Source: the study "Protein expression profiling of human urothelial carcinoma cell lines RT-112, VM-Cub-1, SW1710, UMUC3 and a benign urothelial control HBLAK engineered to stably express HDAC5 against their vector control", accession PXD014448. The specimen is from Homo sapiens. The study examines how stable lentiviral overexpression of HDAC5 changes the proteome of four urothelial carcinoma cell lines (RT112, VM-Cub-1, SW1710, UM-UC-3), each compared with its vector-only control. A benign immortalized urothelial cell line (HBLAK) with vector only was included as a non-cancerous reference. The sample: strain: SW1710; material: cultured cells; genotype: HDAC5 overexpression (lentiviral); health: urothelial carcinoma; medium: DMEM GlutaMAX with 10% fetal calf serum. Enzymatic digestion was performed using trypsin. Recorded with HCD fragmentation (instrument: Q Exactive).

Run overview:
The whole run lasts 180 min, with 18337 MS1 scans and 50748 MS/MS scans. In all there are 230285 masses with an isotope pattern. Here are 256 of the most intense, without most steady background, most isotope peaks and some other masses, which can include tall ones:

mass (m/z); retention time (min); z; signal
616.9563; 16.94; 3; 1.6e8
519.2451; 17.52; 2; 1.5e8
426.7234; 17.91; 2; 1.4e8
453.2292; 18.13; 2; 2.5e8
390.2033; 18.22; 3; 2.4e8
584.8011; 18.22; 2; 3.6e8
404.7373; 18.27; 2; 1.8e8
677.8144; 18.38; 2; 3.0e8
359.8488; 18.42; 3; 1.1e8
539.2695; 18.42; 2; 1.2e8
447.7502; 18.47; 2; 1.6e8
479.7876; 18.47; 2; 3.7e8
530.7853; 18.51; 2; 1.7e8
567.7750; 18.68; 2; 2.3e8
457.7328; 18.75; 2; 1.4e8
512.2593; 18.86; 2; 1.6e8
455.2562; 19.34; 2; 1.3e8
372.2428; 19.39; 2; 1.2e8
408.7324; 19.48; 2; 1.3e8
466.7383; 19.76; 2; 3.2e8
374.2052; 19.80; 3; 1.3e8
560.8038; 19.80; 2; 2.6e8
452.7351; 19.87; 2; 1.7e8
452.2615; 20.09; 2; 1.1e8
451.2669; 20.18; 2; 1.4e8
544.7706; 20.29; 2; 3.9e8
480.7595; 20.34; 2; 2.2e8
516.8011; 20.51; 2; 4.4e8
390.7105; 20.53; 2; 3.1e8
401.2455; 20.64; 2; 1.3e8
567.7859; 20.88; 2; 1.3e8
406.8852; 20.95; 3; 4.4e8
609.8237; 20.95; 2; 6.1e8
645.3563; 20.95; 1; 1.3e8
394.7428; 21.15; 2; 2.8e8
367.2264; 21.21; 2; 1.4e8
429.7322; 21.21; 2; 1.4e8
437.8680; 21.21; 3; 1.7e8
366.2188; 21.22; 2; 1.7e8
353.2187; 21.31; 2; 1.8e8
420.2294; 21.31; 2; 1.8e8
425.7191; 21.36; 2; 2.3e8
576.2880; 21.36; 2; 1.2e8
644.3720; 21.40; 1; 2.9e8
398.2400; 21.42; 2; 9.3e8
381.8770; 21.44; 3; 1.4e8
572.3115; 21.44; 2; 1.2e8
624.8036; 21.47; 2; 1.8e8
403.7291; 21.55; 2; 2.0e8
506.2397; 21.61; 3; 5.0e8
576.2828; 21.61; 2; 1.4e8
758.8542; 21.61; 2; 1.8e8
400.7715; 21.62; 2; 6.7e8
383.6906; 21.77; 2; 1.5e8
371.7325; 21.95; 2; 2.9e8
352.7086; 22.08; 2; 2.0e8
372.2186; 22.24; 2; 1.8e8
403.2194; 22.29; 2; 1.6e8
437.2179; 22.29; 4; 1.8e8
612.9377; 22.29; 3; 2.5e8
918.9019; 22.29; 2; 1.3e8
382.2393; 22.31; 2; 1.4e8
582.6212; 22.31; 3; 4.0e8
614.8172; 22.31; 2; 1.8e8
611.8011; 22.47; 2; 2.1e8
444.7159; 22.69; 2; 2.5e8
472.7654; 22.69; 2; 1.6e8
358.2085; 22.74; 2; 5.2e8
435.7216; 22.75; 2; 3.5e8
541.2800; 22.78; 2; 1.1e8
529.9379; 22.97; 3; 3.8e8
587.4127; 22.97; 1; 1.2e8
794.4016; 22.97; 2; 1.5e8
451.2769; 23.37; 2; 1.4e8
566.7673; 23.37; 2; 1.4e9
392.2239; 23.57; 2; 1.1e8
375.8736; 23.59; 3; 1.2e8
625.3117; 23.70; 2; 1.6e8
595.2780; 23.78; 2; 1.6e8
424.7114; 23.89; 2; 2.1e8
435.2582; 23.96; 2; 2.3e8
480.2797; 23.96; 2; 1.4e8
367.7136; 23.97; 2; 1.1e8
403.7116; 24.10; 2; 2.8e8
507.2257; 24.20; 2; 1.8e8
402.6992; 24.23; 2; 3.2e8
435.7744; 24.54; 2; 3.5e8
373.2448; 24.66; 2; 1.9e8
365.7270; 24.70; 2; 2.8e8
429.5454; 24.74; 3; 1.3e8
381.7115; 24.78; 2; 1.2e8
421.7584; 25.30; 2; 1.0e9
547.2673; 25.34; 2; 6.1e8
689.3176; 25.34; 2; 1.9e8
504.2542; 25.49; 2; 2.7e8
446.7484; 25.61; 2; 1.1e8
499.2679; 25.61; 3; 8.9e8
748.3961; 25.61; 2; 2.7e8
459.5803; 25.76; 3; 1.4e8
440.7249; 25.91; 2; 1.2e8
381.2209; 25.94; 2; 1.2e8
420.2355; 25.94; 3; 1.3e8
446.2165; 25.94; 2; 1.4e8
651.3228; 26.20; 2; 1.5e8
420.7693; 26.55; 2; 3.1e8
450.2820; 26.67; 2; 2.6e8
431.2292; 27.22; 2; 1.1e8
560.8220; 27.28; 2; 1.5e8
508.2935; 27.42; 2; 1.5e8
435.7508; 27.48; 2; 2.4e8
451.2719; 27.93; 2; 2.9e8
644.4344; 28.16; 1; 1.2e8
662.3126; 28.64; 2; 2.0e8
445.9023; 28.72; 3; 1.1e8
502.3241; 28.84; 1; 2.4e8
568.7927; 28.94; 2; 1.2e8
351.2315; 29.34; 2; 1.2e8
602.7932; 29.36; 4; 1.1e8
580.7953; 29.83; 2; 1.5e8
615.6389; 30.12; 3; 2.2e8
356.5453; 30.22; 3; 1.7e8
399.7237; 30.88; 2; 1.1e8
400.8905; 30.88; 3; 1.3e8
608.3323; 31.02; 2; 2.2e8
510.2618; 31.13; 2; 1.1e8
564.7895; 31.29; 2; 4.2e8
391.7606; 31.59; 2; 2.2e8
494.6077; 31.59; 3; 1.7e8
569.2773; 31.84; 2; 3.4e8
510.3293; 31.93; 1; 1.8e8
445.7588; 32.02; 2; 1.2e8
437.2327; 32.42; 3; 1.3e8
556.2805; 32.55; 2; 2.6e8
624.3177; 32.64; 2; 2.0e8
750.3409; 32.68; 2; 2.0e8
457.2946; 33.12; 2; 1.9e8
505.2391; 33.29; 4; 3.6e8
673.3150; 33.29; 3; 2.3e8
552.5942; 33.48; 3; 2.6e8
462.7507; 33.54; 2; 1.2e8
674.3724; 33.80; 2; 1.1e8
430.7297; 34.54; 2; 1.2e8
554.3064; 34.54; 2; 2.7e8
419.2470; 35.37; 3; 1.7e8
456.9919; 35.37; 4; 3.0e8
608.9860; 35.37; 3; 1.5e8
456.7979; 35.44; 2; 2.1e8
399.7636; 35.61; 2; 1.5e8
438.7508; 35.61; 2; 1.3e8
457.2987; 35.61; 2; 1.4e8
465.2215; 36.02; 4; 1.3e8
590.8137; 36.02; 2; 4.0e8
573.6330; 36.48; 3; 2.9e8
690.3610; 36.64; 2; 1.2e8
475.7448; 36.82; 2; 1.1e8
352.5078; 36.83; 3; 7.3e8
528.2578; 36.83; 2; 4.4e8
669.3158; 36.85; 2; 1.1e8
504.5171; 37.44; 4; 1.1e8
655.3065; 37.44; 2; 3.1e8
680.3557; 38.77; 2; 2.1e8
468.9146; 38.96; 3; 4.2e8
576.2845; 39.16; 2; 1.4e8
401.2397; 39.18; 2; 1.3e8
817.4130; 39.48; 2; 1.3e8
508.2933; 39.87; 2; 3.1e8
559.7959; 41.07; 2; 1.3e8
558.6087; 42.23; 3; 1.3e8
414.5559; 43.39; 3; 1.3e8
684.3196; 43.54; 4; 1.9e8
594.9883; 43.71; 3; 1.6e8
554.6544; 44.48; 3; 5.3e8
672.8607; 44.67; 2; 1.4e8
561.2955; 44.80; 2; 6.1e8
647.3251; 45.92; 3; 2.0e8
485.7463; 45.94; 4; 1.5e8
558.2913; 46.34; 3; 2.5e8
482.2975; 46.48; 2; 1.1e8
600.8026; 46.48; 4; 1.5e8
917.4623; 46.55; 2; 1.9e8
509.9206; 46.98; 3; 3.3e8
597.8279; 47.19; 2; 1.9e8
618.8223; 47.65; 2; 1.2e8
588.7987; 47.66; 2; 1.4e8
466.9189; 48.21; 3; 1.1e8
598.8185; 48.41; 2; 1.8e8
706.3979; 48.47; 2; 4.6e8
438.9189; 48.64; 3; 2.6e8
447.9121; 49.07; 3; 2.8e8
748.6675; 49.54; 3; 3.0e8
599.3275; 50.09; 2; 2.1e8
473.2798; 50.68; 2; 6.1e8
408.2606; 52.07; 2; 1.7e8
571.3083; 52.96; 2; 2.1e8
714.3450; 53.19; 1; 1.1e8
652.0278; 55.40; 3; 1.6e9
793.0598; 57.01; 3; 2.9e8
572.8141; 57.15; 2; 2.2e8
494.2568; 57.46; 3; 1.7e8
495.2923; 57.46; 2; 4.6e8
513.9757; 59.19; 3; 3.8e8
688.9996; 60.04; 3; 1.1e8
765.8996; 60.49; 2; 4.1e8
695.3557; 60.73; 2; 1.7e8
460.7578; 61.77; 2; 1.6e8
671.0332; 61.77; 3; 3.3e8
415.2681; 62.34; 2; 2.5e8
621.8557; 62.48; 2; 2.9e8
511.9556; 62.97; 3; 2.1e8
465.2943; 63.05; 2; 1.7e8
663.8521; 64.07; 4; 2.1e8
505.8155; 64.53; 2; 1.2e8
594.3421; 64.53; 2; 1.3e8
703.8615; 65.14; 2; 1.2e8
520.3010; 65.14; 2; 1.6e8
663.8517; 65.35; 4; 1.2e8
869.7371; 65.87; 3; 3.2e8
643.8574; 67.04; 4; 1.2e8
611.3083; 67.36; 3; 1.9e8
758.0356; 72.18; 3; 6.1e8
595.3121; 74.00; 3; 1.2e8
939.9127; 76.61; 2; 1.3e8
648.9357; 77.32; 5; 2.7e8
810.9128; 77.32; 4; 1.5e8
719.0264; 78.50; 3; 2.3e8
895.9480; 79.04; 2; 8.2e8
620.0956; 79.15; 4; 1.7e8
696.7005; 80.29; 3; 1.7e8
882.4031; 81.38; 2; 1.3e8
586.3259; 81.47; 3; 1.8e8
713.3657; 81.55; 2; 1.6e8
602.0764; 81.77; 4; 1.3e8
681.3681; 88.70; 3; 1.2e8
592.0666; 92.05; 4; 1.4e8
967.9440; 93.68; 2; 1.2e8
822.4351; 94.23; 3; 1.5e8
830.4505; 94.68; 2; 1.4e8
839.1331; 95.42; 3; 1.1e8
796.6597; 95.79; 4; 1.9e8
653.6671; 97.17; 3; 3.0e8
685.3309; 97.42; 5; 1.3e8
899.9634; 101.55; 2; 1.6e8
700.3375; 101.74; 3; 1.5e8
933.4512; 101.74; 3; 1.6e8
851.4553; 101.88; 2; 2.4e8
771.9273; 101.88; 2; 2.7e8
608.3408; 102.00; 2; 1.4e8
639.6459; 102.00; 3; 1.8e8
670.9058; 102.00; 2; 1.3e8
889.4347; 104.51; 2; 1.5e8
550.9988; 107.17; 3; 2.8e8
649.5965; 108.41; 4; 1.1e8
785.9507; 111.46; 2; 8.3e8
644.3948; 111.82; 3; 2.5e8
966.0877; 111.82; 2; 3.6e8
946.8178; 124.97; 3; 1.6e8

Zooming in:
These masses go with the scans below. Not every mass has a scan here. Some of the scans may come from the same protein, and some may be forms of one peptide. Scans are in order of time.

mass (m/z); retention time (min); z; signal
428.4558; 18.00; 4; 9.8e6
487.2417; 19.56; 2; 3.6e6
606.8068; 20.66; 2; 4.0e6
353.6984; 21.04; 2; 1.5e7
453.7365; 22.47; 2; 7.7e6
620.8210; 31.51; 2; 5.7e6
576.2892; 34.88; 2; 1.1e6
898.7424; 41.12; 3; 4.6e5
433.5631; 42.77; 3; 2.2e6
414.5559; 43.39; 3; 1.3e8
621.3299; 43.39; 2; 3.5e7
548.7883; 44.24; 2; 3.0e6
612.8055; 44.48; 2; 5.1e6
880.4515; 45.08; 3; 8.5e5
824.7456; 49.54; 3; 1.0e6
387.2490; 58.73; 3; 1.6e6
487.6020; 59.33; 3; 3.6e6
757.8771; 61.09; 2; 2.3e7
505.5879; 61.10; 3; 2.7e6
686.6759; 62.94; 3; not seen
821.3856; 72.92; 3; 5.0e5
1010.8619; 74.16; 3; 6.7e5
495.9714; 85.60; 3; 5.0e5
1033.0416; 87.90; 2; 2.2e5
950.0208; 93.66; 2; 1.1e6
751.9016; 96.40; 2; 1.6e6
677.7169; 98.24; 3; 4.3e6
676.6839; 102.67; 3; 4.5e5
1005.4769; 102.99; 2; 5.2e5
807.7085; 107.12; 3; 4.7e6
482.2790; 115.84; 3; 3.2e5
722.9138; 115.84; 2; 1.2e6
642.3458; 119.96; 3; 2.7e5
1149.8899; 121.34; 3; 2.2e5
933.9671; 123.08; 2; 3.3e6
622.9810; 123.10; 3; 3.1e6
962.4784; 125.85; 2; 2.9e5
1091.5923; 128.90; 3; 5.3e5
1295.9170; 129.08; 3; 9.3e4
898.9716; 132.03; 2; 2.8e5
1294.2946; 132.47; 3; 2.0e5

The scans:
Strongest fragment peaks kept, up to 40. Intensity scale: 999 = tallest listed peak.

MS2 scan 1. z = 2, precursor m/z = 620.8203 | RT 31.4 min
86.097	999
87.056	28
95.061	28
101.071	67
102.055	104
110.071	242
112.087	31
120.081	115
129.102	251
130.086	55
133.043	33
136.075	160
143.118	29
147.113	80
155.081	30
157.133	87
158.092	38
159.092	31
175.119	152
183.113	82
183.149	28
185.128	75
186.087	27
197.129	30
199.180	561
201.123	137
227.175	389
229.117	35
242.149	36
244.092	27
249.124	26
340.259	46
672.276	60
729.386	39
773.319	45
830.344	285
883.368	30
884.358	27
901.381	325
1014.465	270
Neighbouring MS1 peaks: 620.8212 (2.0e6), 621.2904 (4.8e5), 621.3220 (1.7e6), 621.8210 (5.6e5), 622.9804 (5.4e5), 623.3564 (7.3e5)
Interpretation: LIIAGTSC(+57.02)YSR, 0.99
Fragment ions: imm(L/I) 86.10; imm(R-17) 112.09; imm(C(cam)) 133.04; imm(Y) 136.08; internal-IA-28 157.13; y1-17 158.09; y1 175.12; internal-IA 185.13; a2 199.18; b2 227.18; internal-IAG 242.15; b3 340.26; y5 672.28; y6 773.32; y7 830.34; y8-18 883.37; y8-17 884.36; y8 901.38; y9 1014.47

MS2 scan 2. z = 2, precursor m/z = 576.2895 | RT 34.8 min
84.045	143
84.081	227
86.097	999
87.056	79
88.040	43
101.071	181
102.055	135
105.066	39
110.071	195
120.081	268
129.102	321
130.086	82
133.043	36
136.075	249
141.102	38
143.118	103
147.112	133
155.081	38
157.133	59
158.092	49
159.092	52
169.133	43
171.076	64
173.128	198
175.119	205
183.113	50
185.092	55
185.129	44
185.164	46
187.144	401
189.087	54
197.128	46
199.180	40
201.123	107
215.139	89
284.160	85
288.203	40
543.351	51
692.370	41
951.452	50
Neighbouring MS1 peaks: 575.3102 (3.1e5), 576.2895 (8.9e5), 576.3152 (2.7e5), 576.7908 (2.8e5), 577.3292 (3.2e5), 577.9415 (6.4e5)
Interpretation: SITC(+57.02)LDISSR, 0.60; anything else, 0.40
Fragment ions: imm(L/I) 86.10; imm(D) 88.04; imm(C(cam)) 133.04; y1-17 158.09; a2 173.13; y1 175.12; b2-18 183.11; b2 201.12; b3-18 284.16; y8 951.45

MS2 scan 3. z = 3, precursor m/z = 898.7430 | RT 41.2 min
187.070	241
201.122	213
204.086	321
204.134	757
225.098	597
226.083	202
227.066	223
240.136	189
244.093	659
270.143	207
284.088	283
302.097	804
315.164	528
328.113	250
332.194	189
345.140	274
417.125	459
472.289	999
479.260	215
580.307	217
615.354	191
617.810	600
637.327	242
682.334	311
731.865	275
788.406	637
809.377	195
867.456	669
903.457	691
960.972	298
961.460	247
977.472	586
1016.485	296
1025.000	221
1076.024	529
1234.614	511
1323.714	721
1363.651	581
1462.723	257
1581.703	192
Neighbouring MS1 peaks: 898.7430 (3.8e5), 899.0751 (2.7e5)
Interpretation: unassigned

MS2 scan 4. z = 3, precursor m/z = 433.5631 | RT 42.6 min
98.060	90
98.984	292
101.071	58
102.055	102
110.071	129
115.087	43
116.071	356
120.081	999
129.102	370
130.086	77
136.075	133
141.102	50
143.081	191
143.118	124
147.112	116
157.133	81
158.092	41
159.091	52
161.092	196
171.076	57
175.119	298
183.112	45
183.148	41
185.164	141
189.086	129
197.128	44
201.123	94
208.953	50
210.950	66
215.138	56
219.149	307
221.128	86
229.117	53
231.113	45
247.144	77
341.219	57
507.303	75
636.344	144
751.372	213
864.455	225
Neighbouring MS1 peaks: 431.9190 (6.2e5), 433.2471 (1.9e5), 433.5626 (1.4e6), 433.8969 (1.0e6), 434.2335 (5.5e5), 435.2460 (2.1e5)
Interpretation: STFVLDEFK(+57.02)R, 0.70; anything else, 0.30
Fragment ions: imm(E) 102.06; imm(F) 120.08; y1-17 158.09; a2 161.09; b2-18 171.08; y1 175.12; b2 189.09; internal-LD-28 201.12; internal-FV-28 219.15; internal-LD 229.12; internal-FV 247.14; y3 507.30; y4 636.34; y5 751.37; y6 864.46

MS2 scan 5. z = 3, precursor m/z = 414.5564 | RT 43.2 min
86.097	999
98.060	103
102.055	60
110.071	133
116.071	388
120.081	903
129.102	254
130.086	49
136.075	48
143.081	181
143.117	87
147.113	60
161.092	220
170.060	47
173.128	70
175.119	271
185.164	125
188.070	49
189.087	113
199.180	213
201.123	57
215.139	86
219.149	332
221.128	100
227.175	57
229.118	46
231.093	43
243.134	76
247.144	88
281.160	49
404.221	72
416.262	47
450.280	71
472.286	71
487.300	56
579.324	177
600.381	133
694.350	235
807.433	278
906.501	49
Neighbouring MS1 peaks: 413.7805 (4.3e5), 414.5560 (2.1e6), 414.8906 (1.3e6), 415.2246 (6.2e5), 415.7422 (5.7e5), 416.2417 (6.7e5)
Interpretation: STFVLDEFKR, 0.99
Fragment ions: imm(L/I) 86.10; imm(E) 102.06; imm(F) 120.08; a2 161.09; y1 175.12; b2 189.09; internal-LD-28 201.12; internal-FV-28 219.15; internal-LD 229.12; internal-FV 247.14; y4-18^2+ 281.16; y6^2+ 404.22; y3 450.28; y4 579.32; y5 694.35; y6 807.43; y7 906.50

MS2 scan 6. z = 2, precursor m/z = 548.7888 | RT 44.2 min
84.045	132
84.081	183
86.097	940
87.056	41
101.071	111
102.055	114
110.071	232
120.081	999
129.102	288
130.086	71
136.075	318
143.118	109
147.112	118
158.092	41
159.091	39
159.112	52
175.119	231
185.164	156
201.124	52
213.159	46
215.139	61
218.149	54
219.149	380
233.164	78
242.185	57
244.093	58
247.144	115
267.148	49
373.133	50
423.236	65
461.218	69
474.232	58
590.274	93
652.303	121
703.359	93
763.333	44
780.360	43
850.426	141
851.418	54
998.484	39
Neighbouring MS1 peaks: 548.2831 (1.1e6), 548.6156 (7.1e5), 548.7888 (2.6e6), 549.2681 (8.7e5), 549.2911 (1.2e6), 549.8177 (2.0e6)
Interpretation: VFFINEEAK, 0.99
Fragment ions: imm(E-18) 84.05; imm(K-17) 84.08; imm(L/I) 86.10; imm(N) 87.06; imm(E) 102.06; imm(F) 120.08; y1-18 129.10; y1-17 130.09; y1 147.11; y2-17 201.12; y2 218.15; a2 219.15; internal-NE 244.09; b2 247.14; internal-NEE 373.13; y5 590.27; y6 703.36; y7 850.43

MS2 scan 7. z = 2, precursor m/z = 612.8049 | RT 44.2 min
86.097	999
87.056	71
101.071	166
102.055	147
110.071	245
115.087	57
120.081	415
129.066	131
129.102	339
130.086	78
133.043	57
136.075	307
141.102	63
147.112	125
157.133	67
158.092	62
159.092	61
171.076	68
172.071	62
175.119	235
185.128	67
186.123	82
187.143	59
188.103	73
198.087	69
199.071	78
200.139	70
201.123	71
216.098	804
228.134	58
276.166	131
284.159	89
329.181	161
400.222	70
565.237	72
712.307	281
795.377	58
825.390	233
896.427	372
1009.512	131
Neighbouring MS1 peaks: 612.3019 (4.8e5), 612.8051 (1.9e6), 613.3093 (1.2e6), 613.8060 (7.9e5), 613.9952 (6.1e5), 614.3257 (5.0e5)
Interpretation: TNIAIFC(+57.02)ETR, 0.95
Fragment ions: imm(L/I) 86.10; imm(N) 87.06; imm(E) 102.06; imm(F) 120.08; imm(C(cam)) 133.04; internal-IA-28 157.13; y1-17 158.09; y1 175.12; internal-IA 185.13; a2 188.10; b2-18 198.09; b2-17 199.07; internal-NI-28 200.14; b2 216.10; internal-NI 228.13; y2 276.17; b3 329.18; b4 400.22; y4 565.24; y5 712.31; y6 825.39; y7 896.43; y8 1009.51

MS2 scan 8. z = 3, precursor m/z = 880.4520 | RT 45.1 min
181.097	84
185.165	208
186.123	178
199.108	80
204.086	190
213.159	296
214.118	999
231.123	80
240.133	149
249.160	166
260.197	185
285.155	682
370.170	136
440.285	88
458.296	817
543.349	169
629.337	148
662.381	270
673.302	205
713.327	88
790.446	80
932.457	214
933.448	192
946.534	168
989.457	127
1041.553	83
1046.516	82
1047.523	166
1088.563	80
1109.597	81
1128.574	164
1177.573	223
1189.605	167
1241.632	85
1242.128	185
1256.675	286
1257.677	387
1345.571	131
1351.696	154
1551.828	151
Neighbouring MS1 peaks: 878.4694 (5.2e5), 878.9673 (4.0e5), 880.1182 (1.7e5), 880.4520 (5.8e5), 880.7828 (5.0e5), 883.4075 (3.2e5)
Interpretation: VGAVDADK(+58.01)HHSLGGQYGVQGFPTIK, 0.30; anything else, 0.70
Fragment ions: y2 260.20; internal-GVQ 285.16; y4-18 440.29; y4 458.30; y6 662.38; y7 790.45; b9-18 933.45; y9 946.53; y10 1109.60; y23^2+ 1242.13; y13 1351.70; y15 1551.83

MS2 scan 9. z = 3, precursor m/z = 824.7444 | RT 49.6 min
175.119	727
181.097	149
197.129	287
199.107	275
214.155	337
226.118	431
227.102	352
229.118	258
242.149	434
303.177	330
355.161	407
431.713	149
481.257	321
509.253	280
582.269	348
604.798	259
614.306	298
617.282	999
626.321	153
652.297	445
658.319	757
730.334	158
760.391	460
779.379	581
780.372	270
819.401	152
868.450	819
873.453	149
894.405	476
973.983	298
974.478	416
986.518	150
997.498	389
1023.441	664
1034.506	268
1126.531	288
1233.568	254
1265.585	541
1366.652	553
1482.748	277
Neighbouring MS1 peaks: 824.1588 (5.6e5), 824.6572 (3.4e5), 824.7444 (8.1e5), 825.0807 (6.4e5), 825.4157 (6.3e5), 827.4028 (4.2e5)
Interpretation: QLFHPEQLITGK(+57.02)EDAANNYAR, 0.40; anything else, 0.60
Fragment ions: y1 175.12; a2 214.16; b2 242.15; internal-PEQ 355.16; b7-18^2+ 431.71; b4-17 509.25; y7 779.38; y8 894.41; y17^2+ 973.98; y17^2+ 13C 974.48; y9 1023.44; y11 1265.59

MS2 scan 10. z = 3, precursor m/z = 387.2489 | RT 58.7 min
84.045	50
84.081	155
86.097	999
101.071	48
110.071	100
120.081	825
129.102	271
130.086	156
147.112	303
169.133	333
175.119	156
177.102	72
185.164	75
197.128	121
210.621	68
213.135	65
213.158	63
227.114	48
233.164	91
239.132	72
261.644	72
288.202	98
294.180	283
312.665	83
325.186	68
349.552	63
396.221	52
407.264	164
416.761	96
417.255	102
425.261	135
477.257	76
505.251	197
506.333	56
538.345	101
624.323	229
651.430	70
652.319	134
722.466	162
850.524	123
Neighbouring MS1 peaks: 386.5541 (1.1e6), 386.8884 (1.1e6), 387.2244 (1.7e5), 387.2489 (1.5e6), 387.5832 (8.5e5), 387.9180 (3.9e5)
Interpretation: IPVQALLHLR, 0.99
Fragment ions: imm(Q-17) 84.05; imm(L/I) 86.10; imm(Q) 101.07; imm(H) 110.07; y1 175.12; y3^2+ 213.14; y2 288.20; internal-PVQ 325.19; y9^3+ 349.55; internal-PVQA 396.22; y7-17^2+ 417.26; y3 425.26; y4 538.35; y5 651.43; y6 722.47; y7 850.52

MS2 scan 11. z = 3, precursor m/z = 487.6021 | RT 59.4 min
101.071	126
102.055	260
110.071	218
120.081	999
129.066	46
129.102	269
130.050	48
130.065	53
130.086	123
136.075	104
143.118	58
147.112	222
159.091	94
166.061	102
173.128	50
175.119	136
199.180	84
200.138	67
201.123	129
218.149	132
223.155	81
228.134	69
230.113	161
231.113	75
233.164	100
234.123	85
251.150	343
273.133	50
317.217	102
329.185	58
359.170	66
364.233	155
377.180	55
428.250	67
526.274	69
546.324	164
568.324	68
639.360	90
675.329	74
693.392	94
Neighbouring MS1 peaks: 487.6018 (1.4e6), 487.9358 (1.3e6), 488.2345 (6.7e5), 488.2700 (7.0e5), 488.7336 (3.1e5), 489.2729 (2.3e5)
Interpretation: IHLFGAEFTQVAK, 0.99
Fragment ions: imm(Q) 101.07; imm(E) 102.06; imm(H) 110.07; imm(F) 120.08; internal-GA 129.07; y1-18 129.10; y1-17 130.09; y1 147.11; y2-18 200.14; y2-17 201.12; y2 218.15; a2 223.16; internal-QV 228.13; internal-TQ 230.11; b2 251.15; y3 317.22; internal-FTQ-18 359.17; b3 364.23; internal-FTQ 377.18; y4-17 428.25; y5 546.32; b5 568.32; b6 639.36; y6 693.39

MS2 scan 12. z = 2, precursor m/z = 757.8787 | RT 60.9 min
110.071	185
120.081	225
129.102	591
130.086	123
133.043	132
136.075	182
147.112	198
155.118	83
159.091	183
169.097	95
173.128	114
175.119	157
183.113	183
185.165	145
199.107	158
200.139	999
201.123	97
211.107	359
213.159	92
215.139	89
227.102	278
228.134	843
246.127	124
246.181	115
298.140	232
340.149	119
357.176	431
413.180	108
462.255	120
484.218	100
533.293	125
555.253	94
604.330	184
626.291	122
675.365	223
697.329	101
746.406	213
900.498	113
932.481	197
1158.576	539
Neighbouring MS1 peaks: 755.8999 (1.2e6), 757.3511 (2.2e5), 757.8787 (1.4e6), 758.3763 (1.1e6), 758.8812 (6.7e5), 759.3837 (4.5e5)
Interpretation: NLEPEWAAAASEVK, 0.99
Fragment ions: y1-18 129.10; y1-17 130.09; y1 147.11; imm(W) 159.09; internal-EP-28 199.11; a2 200.14; b2-17 211.11; internal-EP 227.10; b2 228.13; y2 246.18; b3-17 340.15; b3 357.18; internal-PEW 413.18; y4 462.26; internal-PEWA 484.22; y5 533.29; internal-PEWAA 555.25; y6 604.33; internal-PEWAAA 626.29; y7 675.37; y8 746.41; y9 932.48; y11 1158.58

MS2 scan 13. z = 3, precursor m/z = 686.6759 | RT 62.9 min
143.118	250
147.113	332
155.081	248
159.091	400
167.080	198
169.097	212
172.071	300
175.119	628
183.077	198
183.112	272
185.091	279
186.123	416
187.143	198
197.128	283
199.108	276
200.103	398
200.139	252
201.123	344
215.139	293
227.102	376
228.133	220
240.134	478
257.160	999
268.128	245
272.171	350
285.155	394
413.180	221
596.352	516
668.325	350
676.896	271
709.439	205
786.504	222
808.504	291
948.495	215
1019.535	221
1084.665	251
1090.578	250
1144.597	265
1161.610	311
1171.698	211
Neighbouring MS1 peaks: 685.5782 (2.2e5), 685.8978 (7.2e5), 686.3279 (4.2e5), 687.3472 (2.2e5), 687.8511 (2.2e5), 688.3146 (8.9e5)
Interpretation: (+57.02)-NLEPEWAAAASEVKEQTK, 0.35; anything else, 0.65
Fragment ions: y1 147.11; imm(W) 159.09; b1 172.07; a2 257.16; b2-17 268.13; b2 285.16; internal-PEW 413.18; y8 948.50; y9 1019.54; y10 1090.58; y11 1161.61

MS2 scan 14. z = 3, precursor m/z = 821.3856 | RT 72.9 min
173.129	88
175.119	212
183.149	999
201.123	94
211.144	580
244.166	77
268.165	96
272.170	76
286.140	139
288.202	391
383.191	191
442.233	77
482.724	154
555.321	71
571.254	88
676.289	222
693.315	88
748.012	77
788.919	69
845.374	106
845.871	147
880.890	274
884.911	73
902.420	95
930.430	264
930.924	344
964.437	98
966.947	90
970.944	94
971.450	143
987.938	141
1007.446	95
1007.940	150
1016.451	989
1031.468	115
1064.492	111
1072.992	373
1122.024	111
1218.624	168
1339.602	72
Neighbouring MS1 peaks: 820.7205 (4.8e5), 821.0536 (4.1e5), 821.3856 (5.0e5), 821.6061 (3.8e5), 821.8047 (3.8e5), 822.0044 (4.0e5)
Interpretation: unidentified

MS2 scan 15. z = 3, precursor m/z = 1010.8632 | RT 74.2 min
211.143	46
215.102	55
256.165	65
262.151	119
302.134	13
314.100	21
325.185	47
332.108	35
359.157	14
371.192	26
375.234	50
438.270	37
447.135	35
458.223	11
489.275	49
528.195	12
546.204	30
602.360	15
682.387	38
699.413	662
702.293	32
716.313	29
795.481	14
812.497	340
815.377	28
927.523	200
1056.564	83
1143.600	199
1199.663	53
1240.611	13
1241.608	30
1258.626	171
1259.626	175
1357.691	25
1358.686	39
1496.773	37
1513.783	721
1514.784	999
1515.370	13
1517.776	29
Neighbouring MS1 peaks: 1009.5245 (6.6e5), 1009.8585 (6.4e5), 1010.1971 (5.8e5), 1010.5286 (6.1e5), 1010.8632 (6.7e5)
Interpretation: EELIPEYLNFIRGVVDSEDLPLNISR, 0.90
Fragment ions: internal-IP 211.14; internal-VD 215.10; internal-GVV 256.17; y2 262.15; internal-VDS 302.13; internal-DSE-18 314.10; internal-PLN 325.19; internal-DSE 332.11; internal-GVVD 371.19; y3 375.23; internal-LPLN 438.27; internal-DSED 447.14; y4 489.28; y5 602.36; y6-17 682.39; y6 699.41; y7 812.50; y8 927.52; y9 1056.56; y10 1143.60; y11-18 1240.61; y11-17 1241.61; y11 1258.63; y11 13C 1259.63; y12 1357.69; y12 13C 1358.69; y14 1513.78; y14 13C 1514.78

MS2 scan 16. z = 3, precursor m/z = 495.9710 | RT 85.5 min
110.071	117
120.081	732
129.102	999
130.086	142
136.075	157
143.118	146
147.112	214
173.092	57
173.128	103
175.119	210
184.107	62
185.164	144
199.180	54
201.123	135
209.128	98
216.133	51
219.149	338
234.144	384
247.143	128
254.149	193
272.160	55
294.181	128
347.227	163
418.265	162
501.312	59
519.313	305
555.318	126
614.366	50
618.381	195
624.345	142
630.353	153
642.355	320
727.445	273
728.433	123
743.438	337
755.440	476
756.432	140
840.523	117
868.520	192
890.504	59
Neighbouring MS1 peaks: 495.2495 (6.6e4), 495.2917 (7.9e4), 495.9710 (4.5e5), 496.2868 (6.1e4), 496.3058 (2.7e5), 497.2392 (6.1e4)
Interpretation: (+57.02)-IRVESLLVTAISK, 0.65; anything else, 0.35
Fragment ions: y1-18 129.10; y1-17 130.09; a1 143.12; y1 147.11; y4-17^2+ 201.12; y2-18 216.13; y2 234.14; internal-VTA-18 254.15; internal-VTA 272.16; y3 347.23; y4 418.27; y5 519.31; b4 555.32; y6 618.38; b5-18 624.35; b5 642.36; a6 727.45; b6 755.44; a7 840.52; b7 868.52

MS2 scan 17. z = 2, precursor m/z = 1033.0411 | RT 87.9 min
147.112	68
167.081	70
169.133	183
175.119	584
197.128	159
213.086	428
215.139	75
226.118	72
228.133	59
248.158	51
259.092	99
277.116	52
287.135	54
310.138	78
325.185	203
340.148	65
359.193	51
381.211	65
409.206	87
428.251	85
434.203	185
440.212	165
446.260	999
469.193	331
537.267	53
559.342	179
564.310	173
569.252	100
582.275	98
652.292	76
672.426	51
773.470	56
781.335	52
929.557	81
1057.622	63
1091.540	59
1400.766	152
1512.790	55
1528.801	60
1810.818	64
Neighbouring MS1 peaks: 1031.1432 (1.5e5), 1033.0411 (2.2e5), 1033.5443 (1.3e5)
Interpretation: GAPDPVQDEVQGVTLLPTTK, 0.99
Fragment ions: y1 147.11; b3 226.12; y2 248.16; internal-PDP 310.14; internal-PVQ 325.19; internal-PDPV 409.21; y4-18 428.25; internal-DPVQ 440.21; y4 446.26; b6 537.27; y5 559.34; internal-PVQDE 569.25; internal-PDPVQD 652.29; y6 672.43; y7 773.47; y9 929.56; y10 1057.62; y13 1400.77; y14 1528.80

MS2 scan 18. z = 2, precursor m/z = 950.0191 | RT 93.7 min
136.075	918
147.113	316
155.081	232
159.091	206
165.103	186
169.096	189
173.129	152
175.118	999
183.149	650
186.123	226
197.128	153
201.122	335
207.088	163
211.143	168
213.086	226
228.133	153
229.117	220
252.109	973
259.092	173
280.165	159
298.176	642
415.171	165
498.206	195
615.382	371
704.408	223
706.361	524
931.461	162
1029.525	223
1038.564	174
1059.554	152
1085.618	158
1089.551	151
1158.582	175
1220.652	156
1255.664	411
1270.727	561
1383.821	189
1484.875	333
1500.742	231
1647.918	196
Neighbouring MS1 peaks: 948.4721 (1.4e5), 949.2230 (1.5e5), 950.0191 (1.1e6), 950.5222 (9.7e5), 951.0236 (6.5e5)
Interpretation: (+57.02)-GHYTIGKEIIDLVLDR, 0.25; GH(+57.02)YTIGKEIIDLVLDR, 0.10; anything else, 0.65
Fragment ions (top candidate): imm(Y) 136.08; y1 175.12; internal-GK 186.12; internal-ID-28 201.12; internal-ID 229.12; b2 252.11; b3 415.17; b4-18 498.21; y5 615.38; y9 1085.62; y11 1270.73; y12 1383.82; y13 1484.88; y14 1647.92

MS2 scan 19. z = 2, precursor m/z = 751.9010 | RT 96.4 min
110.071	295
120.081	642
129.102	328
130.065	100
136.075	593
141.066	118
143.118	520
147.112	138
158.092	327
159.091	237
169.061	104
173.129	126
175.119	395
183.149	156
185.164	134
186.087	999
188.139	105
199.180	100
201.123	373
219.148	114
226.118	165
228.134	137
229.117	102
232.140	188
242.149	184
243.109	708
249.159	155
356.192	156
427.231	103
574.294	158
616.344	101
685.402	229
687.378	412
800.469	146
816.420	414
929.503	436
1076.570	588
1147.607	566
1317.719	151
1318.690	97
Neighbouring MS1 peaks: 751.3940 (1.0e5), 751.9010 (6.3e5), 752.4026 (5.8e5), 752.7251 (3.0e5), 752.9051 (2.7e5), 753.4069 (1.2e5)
Interpretation: NAGLAFIELVNEGR, 0.99
Fragment ions: imm(F) 120.08; a2 158.09; b2-17 169.06; y1 175.12; b2 186.09; y2 232.14; internal-AGL 242.15; b3 243.11; b4 356.19; b5 427.23; b6 574.29; b7 687.38; b8 816.42; b9 929.50; y9 1076.57; y10 1147.61; y12 1317.72

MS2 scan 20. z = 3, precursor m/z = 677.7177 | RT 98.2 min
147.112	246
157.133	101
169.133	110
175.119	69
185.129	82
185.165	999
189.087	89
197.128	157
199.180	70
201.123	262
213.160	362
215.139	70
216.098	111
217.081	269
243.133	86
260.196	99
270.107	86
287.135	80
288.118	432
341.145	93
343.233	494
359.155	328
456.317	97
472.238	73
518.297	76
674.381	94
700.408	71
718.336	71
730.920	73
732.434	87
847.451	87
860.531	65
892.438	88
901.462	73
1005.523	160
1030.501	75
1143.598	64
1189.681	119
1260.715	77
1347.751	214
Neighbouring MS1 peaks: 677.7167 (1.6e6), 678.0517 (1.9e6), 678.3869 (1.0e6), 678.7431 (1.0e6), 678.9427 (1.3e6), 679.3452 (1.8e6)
Interpretation: VLSEAAISASLEKFEIPVK, 0.99
Fragment ions: y1 147.11; internal-AI-28 157.13; internal-PV-28 169.13; internal-AI 185.13; a2 185.17; internal-SE-28 189.09; internal-PV 197.13; internal-LS 201.12; b2 213.16; internal-LE-28 215.14; internal-SE 217.08; internal-LE 243.13; internal-SEA-18 270.11; internal-SEA 288.12; y3 343.23; internal-SEAA 359.16; y4 456.32; internal-LEKF 518.30; y12^2+ 674.38; y13^2+ 730.92; y6 732.43; y7 860.53; y10 1189.68; y11 1260.72; y12 1347.75

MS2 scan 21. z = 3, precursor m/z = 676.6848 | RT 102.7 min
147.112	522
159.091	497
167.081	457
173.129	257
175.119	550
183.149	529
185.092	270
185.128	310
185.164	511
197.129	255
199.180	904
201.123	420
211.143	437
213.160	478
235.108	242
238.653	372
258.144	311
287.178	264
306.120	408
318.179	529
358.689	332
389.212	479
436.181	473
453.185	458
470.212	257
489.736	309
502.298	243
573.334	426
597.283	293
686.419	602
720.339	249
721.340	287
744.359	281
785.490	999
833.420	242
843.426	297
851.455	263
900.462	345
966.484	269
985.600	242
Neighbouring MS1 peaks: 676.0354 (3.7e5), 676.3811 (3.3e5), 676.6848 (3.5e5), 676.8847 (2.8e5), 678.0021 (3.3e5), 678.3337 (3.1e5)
Interpretation: QH(+57.02)FPATPLLDYALEVEK, 0.20; (+57.02)-QHFPATPLLDYALEVEK, 0.15; anything else, 0.65
Fragment ions (top candidate): y1 147.11; y2-18 258.14; b2-17 306.12; b3-17 453.19; b3 470.21; b6-18 721.34; y7 851.46; y8 966.48

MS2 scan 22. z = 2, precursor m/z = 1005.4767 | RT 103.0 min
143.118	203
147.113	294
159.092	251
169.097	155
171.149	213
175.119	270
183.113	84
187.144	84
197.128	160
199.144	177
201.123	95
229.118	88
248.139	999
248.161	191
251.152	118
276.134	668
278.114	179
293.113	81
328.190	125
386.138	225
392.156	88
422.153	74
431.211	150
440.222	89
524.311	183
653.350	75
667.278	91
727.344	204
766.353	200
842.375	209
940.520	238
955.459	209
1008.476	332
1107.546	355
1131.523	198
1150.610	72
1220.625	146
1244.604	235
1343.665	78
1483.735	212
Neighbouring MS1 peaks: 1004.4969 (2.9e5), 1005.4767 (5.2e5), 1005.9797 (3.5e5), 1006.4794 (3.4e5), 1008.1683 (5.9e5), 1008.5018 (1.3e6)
Interpretation: (+57.02)-AFYNNVLGEYEEYITK, 0.70; anything else, 0.30
Fragment ions: y1 147.11; a2 248.14; y2 248.16; b2 276.13; internal-YNN 392.16; internal-EYE 422.15; y4 524.31; y5 653.35; b5 667.28; b6 766.35; y9 1131.52; y10 1244.60; y11 1343.67

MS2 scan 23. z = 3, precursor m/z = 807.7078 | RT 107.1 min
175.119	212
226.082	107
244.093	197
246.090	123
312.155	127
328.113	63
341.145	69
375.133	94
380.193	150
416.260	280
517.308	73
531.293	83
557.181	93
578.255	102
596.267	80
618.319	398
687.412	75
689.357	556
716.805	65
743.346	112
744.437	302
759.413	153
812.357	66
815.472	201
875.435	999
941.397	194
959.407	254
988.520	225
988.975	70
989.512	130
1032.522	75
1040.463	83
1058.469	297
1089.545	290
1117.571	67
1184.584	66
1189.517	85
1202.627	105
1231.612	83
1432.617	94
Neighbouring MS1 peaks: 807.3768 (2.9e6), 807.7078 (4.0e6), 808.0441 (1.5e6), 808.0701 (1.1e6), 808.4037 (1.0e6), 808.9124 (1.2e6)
Interpretation: ELHSEFSEVMNEIWASDQIR isolated at M+1, 0.90
Fragment ions: y1 175.12; internal-NE-18 226.08; internal-NE 244.09; internal-MN 246.09; internal-MNE 375.13; b3 380.19; y3 416.26; y4 531.29; b5-18 578.26; b5 596.27; y5 618.32; y6 689.36; b12^2+ 716.81; b7-18 812.36; y7 875.44; b8-18 941.40; b8 959.41; y8 988.52; b9-18 1040.46; b9 1058.47; y9 1117.57; b10 1189.52; y10 1231.61

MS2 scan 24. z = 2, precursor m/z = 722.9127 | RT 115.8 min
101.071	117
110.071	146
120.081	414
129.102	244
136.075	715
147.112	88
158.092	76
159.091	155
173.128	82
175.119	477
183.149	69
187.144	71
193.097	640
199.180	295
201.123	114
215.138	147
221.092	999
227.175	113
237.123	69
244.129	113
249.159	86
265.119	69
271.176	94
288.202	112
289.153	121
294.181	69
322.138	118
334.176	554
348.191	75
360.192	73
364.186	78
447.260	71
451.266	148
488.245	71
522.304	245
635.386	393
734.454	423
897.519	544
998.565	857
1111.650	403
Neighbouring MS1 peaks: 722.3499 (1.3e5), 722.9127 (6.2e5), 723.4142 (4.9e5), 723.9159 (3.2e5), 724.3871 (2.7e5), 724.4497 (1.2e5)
Interpretation: GYLLTYVIAYIR, 0.99
Fragment ions: imm(Y) 136.08; y1-17 158.09; y1 175.12; internal-LT-28 187.14; a2 193.10; internal-LL-28 199.18; internal-LT 215.14; b2 221.09; internal-LL 227.18; internal-TY-28 237.12; internal-TY 265.12; y2-17 271.18; y2 288.20; b3 334.18; internal-IAY 348.19; internal-TYV 364.19; b4 447.26; y3 451.27; y4 522.30; y5 635.39; y6 734.45; y7 897.52; y8 998.57; y9 1111.65

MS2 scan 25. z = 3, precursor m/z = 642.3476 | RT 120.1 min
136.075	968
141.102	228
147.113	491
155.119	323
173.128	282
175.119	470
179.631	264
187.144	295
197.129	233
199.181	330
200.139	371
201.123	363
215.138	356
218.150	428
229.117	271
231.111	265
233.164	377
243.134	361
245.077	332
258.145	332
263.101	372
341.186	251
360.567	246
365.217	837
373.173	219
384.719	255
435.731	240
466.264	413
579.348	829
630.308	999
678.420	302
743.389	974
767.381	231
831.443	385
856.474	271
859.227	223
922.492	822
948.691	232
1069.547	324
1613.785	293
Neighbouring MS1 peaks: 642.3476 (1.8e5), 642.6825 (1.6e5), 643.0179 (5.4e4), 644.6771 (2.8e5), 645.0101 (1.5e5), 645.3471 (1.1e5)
Interpretation: KETAAEILFDEVLTFAK, 0.99
Fragment ions: y1 147.11; internal-LT-28 187.14; internal-LT-18 197.13; y2-18 200.14; y2-17 201.12; internal-LT 215.14; y2 218.15; internal-EV 229.12; internal-EI 243.13; internal-DE 245.08; b2 258.15; internal-FD 263.10; b3-18 341.19; y3 365.22; internal-ETAA 373.17; y4 466.26; y5 579.35; b6 630.31; y6 678.42; b7 743.39; b8 856.47; y8 922.49; y9 1069.55

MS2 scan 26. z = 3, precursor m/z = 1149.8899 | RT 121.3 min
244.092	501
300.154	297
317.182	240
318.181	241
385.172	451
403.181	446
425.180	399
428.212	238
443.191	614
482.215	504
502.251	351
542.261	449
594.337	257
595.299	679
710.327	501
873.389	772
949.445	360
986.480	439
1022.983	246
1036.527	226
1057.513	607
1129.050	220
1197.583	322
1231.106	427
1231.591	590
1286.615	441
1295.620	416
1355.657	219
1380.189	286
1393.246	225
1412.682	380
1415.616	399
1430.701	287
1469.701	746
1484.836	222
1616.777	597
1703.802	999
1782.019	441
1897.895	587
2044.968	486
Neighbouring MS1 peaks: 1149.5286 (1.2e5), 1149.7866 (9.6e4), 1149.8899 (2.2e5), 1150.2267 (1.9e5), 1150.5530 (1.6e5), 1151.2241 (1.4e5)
Interpretation: LADQC(+57.02)TGLQGFLVFH(+57.02)SFGGGTGSGFTSLLMER, 0.40; anything else, 0.60
Fragment ions: internal-DQ 244.09; b3 300.15; internal-GFL 318.18; b4 428.21; y18^2+ 949.45; y19^2+ 1022.98; y9-17 1036.53; y21^2+ 1129.05; y11 1197.58; y23^2+ 1231.11; b12-18 1286.62; y13 1355.66; y26^2+ 1380.19; y14 1412.68; y27^2+ 1430.70; y15 1469.70; y16 1616.78; y17 1703.80; y18 1897.90; y19 2044.97

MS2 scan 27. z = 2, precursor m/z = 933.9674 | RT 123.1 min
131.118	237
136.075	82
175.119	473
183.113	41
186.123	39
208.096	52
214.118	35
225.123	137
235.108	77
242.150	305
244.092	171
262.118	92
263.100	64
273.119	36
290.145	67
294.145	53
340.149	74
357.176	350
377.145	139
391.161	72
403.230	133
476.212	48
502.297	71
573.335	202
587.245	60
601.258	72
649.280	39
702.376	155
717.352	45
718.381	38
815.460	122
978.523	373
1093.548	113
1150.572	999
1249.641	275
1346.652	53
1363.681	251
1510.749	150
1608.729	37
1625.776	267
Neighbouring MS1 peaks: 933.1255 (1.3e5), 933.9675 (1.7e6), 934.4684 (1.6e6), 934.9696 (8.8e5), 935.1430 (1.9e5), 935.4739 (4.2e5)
Interpretation: LQDFNVGDYIEAVLDR, 0.99
Fragment ions: imm(Y) 136.08; y1 175.12; internal-NV-28 186.12; internal-NV 214.12; b2-17 225.12; internal-DF-28 235.11; b2 242.15; internal-QD 244.09; internal-FN 262.12; internal-DF 263.10; y2-17 273.12; y2 290.15; b3-17 340.15; b3 357.18; internal-DFN 377.15; internal-QDF 391.16; y3 403.23; internal-DFNV 476.21; y4 502.30; y5 573.34; b5-17 601.26; y6 702.38; b6 717.35; y7 815.46; y8 978.52; y9 1093.55; y10 1150.57; y11 1249.64; y12-17 1346.65; y12 1363.68; y13 1510.75; y14 1625.78

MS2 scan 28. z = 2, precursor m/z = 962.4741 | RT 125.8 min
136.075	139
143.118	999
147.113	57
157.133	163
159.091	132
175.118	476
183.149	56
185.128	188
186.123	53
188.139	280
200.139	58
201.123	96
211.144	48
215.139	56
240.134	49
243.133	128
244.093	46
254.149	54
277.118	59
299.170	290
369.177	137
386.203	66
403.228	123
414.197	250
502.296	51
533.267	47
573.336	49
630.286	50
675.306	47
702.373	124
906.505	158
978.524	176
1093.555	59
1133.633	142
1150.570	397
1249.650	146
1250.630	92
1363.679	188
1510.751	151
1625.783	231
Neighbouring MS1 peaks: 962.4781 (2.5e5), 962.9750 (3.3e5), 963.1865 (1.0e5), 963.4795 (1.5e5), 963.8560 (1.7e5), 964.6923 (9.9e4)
Against scan 27, the neutral mass is about 57.01 Da heavier. Recurring here: that scan's y6, y8, y9, y10, y11, y12, y13 and y14. Moved by the same mass: scan 27's b2 to 299.17, b3 to 414.20.
Interpretation: (+57.02)-LQDFNVGDYIEAVLDR, 0.70; anything else, 0.30
Fragment ions: imm(Y) 136.08; a1 143.12; y1 175.12; internal-IE-28 215.14; internal-IE 243.13; internal-QD 244.09; b2 299.17; a3 386.20; y3 403.23; b3 414.20; y4 502.30; y5 573.34; b5 675.31; y6 702.37; y8 978.52; y9 1093.56; y10 1150.57; y11 1249.65; y12 1363.68; y13 1510.75; y14 1625.78

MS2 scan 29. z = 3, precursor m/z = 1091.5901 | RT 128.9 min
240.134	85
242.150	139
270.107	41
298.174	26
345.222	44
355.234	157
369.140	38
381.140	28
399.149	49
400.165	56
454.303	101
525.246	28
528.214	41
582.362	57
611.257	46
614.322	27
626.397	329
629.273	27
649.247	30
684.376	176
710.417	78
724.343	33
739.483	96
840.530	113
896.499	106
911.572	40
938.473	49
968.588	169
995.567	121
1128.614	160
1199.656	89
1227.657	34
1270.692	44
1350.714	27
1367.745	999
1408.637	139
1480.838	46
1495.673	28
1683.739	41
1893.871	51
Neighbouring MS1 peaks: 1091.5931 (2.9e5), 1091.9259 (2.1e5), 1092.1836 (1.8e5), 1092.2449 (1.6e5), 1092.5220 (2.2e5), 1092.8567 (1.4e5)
Interpretation: none found

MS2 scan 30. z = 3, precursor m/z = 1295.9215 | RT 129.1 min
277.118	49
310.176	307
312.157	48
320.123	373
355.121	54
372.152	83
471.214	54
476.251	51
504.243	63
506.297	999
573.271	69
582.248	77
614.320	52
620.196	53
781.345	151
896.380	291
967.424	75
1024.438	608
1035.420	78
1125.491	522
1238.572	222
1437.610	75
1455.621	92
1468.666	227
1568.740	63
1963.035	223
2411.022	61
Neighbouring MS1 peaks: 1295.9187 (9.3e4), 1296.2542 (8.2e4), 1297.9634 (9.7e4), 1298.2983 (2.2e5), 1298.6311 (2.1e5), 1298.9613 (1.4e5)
Interpretation: DGFIASQGDGSC(+57.02)FIVQQDLDYVTELTGADC(+57.02)DPVYK isolated at M+2, 0.85; anything else, 0.15
Fragment ions: y2 310.18; internal-DPV 312.16; b3 320.12; internal-QQD 372.15; a5 476.25; b5 504.24; y4 506.30; b6-18 573.27; y6 781.35; y7 896.38; y8 967.42; y9 1024.44; y10 1125.49; y11 1238.57; b14-18 1437.61; b14 1455.62; y13 1468.67

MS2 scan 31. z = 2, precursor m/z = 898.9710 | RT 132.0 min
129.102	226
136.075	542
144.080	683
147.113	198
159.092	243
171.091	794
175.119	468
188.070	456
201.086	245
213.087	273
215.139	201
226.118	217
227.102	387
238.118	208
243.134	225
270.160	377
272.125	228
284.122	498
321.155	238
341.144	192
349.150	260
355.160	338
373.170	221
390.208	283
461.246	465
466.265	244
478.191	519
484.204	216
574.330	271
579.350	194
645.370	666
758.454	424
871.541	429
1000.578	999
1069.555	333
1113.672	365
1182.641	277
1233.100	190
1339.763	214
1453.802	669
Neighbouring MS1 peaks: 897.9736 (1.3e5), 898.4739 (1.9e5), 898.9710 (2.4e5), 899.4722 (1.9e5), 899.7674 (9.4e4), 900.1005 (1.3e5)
Compared with scan 25, the neutral mass is about 128.09 Da lighter. Recurring here: scan 25's y1, y4, y5 and y9.
Interpretation: ETAAEILFDEVLTFAK, 0.90
Fragment ions: y1-18 129.10; y1 147.11; b2-18 213.09; b3-18 284.12; b4-18 355.16; b4 373.17; y4 466.27; b5-18 484.20; y5 579.35; y9 1069.56; y10 1182.64

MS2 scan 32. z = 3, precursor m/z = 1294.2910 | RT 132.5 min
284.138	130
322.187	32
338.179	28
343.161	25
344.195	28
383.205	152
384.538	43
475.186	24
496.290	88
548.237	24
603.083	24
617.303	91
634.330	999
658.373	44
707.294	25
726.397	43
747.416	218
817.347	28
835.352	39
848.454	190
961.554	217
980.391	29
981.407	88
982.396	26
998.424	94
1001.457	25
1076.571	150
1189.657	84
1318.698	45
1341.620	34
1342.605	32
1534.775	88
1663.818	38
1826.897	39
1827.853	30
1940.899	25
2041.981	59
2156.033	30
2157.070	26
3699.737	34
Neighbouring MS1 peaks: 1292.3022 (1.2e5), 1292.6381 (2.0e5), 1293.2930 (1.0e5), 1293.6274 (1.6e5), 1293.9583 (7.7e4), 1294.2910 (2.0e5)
Interpretation: SYNDLNQYPVFPWVITNYESEELDLTLPTNFR isolated at M+3, 0.90; SYNDLNQYPVFPWVITN(+0.98)YESEELDLTLPTNFR isolated at M+2, 0.10
Fragment ions (top candidate): internal-PW 284.14; y2 322.19; internal-NDL 343.16; internal-PVF 344.20; internal-PWV 383.21; internal-PWVI 496.29; y5-17 617.30; y5 634.33; b6 707.29; internal-PVFPWV 726.40; y6 747.42; b7-18 817.35; b7 835.35; y7 848.45; y8 961.55; b8-17 981.41; b8 998.42; y9 1076.57; y10 1189.66; y11 1318.70; b11 1341.62; y13 1534.78; y14 1663.82; y15 1826.90; y16 1940.90; y17 2041.98

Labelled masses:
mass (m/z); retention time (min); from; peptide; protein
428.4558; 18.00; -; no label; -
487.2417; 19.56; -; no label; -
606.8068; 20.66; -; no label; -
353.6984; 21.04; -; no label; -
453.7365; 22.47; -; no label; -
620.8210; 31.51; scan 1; LIIAGTSC(+57.02)YSR; SHMT1
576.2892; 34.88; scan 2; SITC(+57.02)LDISSR (uncertain); PAAF1, if the peptide is right
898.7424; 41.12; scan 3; no label; -
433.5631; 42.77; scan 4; STFVLDEFK(+57.02)R (uncertain); EEF1G, if the peptide is right
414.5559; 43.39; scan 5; STFVLDEFKR; EEF1G
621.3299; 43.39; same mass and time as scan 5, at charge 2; STFVLDEFKR; EEF1G
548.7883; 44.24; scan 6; VFFINEEAK; PLEKHA5
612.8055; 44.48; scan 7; TNIAIFC(+57.02)ETR; ACSL3
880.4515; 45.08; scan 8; VGAVDADK(+58.01)HHSLGGQYGVQGFPTIK (only a guess); PDIA6, if the peptide is right
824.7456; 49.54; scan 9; QLFHPEQLITGK(+57.02)EDAANNYAR (only a guess); TUBA1A (or a close relative), if the peptide is right
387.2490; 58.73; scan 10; IPVQALLHLR; GNL1
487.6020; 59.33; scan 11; IHLFGAEFTQVAK; ARHGAP29
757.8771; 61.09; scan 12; NLEPEWAAAASEVK; PDIA6
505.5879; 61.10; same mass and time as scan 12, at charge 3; NLEPEWAAAASEVK; PDIA6
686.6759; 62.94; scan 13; (+57.02)-NLEPEWAAAASEVKEQTK (only a guess); PDIA6, if the peptide is right
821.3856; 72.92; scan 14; no label; -
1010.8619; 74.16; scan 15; EELIPEYLNFIRGVVDSEDLPLNISR; HSP90AA1
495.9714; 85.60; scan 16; (+57.02)-IRVESLLVTAISK (uncertain); DHX15, if the peptide is right
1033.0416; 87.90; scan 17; GAPDPVQDEVQGVTLLPTTK; SIPA1
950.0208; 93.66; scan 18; (+57.02)-GHYTIGKEIIDLVLDR (only a guess); TUBA1A (or a close relative), if the peptide is right
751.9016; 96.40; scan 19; NAGLAFIELVNEGR; LRBA
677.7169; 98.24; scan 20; VLSEAAISASLEKFEIPVK; ACSL3
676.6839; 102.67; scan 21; QH(+57.02)FPATPLLDYALEVEK (only a guess); ACLY, if the peptide is right
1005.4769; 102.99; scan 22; (+57.02)-AFYNNVLGEYEEYITK (uncertain); OAT, if the peptide is right
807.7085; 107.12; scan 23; ELHSEFSEVMNEIWASDQIR isolated at M+1; HADHA
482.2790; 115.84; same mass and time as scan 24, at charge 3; GYLLTYVIAYIR; AGPS
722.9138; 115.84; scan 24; GYLLTYVIAYIR; AGPS
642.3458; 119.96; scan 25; KETAAEILFDEVLTFAK; PARP9
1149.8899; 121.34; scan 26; LADQC(+57.02)TGLQGFLVFH(+57.02)SFGGGTGSGFTSLLMER (only a guess); TUBA1A (or a close relative), if the peptide is right
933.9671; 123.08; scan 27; LQDFNVGDYIEAVLDR; PYGB
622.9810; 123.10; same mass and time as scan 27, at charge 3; LQDFNVGDYIEAVLDR; PYGB
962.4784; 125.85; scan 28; (+57.02)-LQDFNVGDYIEAVLDR (uncertain); PYGB, if the peptide is right
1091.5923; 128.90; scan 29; no label; -
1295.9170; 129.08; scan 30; DGFIASQGDGSC(+57.02)FIVQQDLDYVTELTGADC(+57.02)DPVYK isolated at M+2; PAAF1
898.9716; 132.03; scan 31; ETAAEILFDEVLTFAK; PARP9
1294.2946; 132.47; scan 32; SYNDLNQYPVFPWVITNYESEELDLTLPTNFR isolated at M+3; LRBA

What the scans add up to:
- Scans 7 and 20: 2 peptides of Fatty acid CoA ligase Acsl3 (ACSL3, O95573). These scans cover residues 160-169 and 661-679 of its 720 residues.
- Scans 19 and 32: 2 peptides of Lipopolysaccharide-responsive and beige-like anchor protein (LRBA, P50851). These scans cover residues 1869-1882 and 2236-2267 of its 2863 residues.
- Scans 25 and 31: 2 peptides of Protein mono-ADP-ribosyltransferase PARP9 (PARP9, Q8IXQ6). These scans cover residues 439-455 of its 854 residues.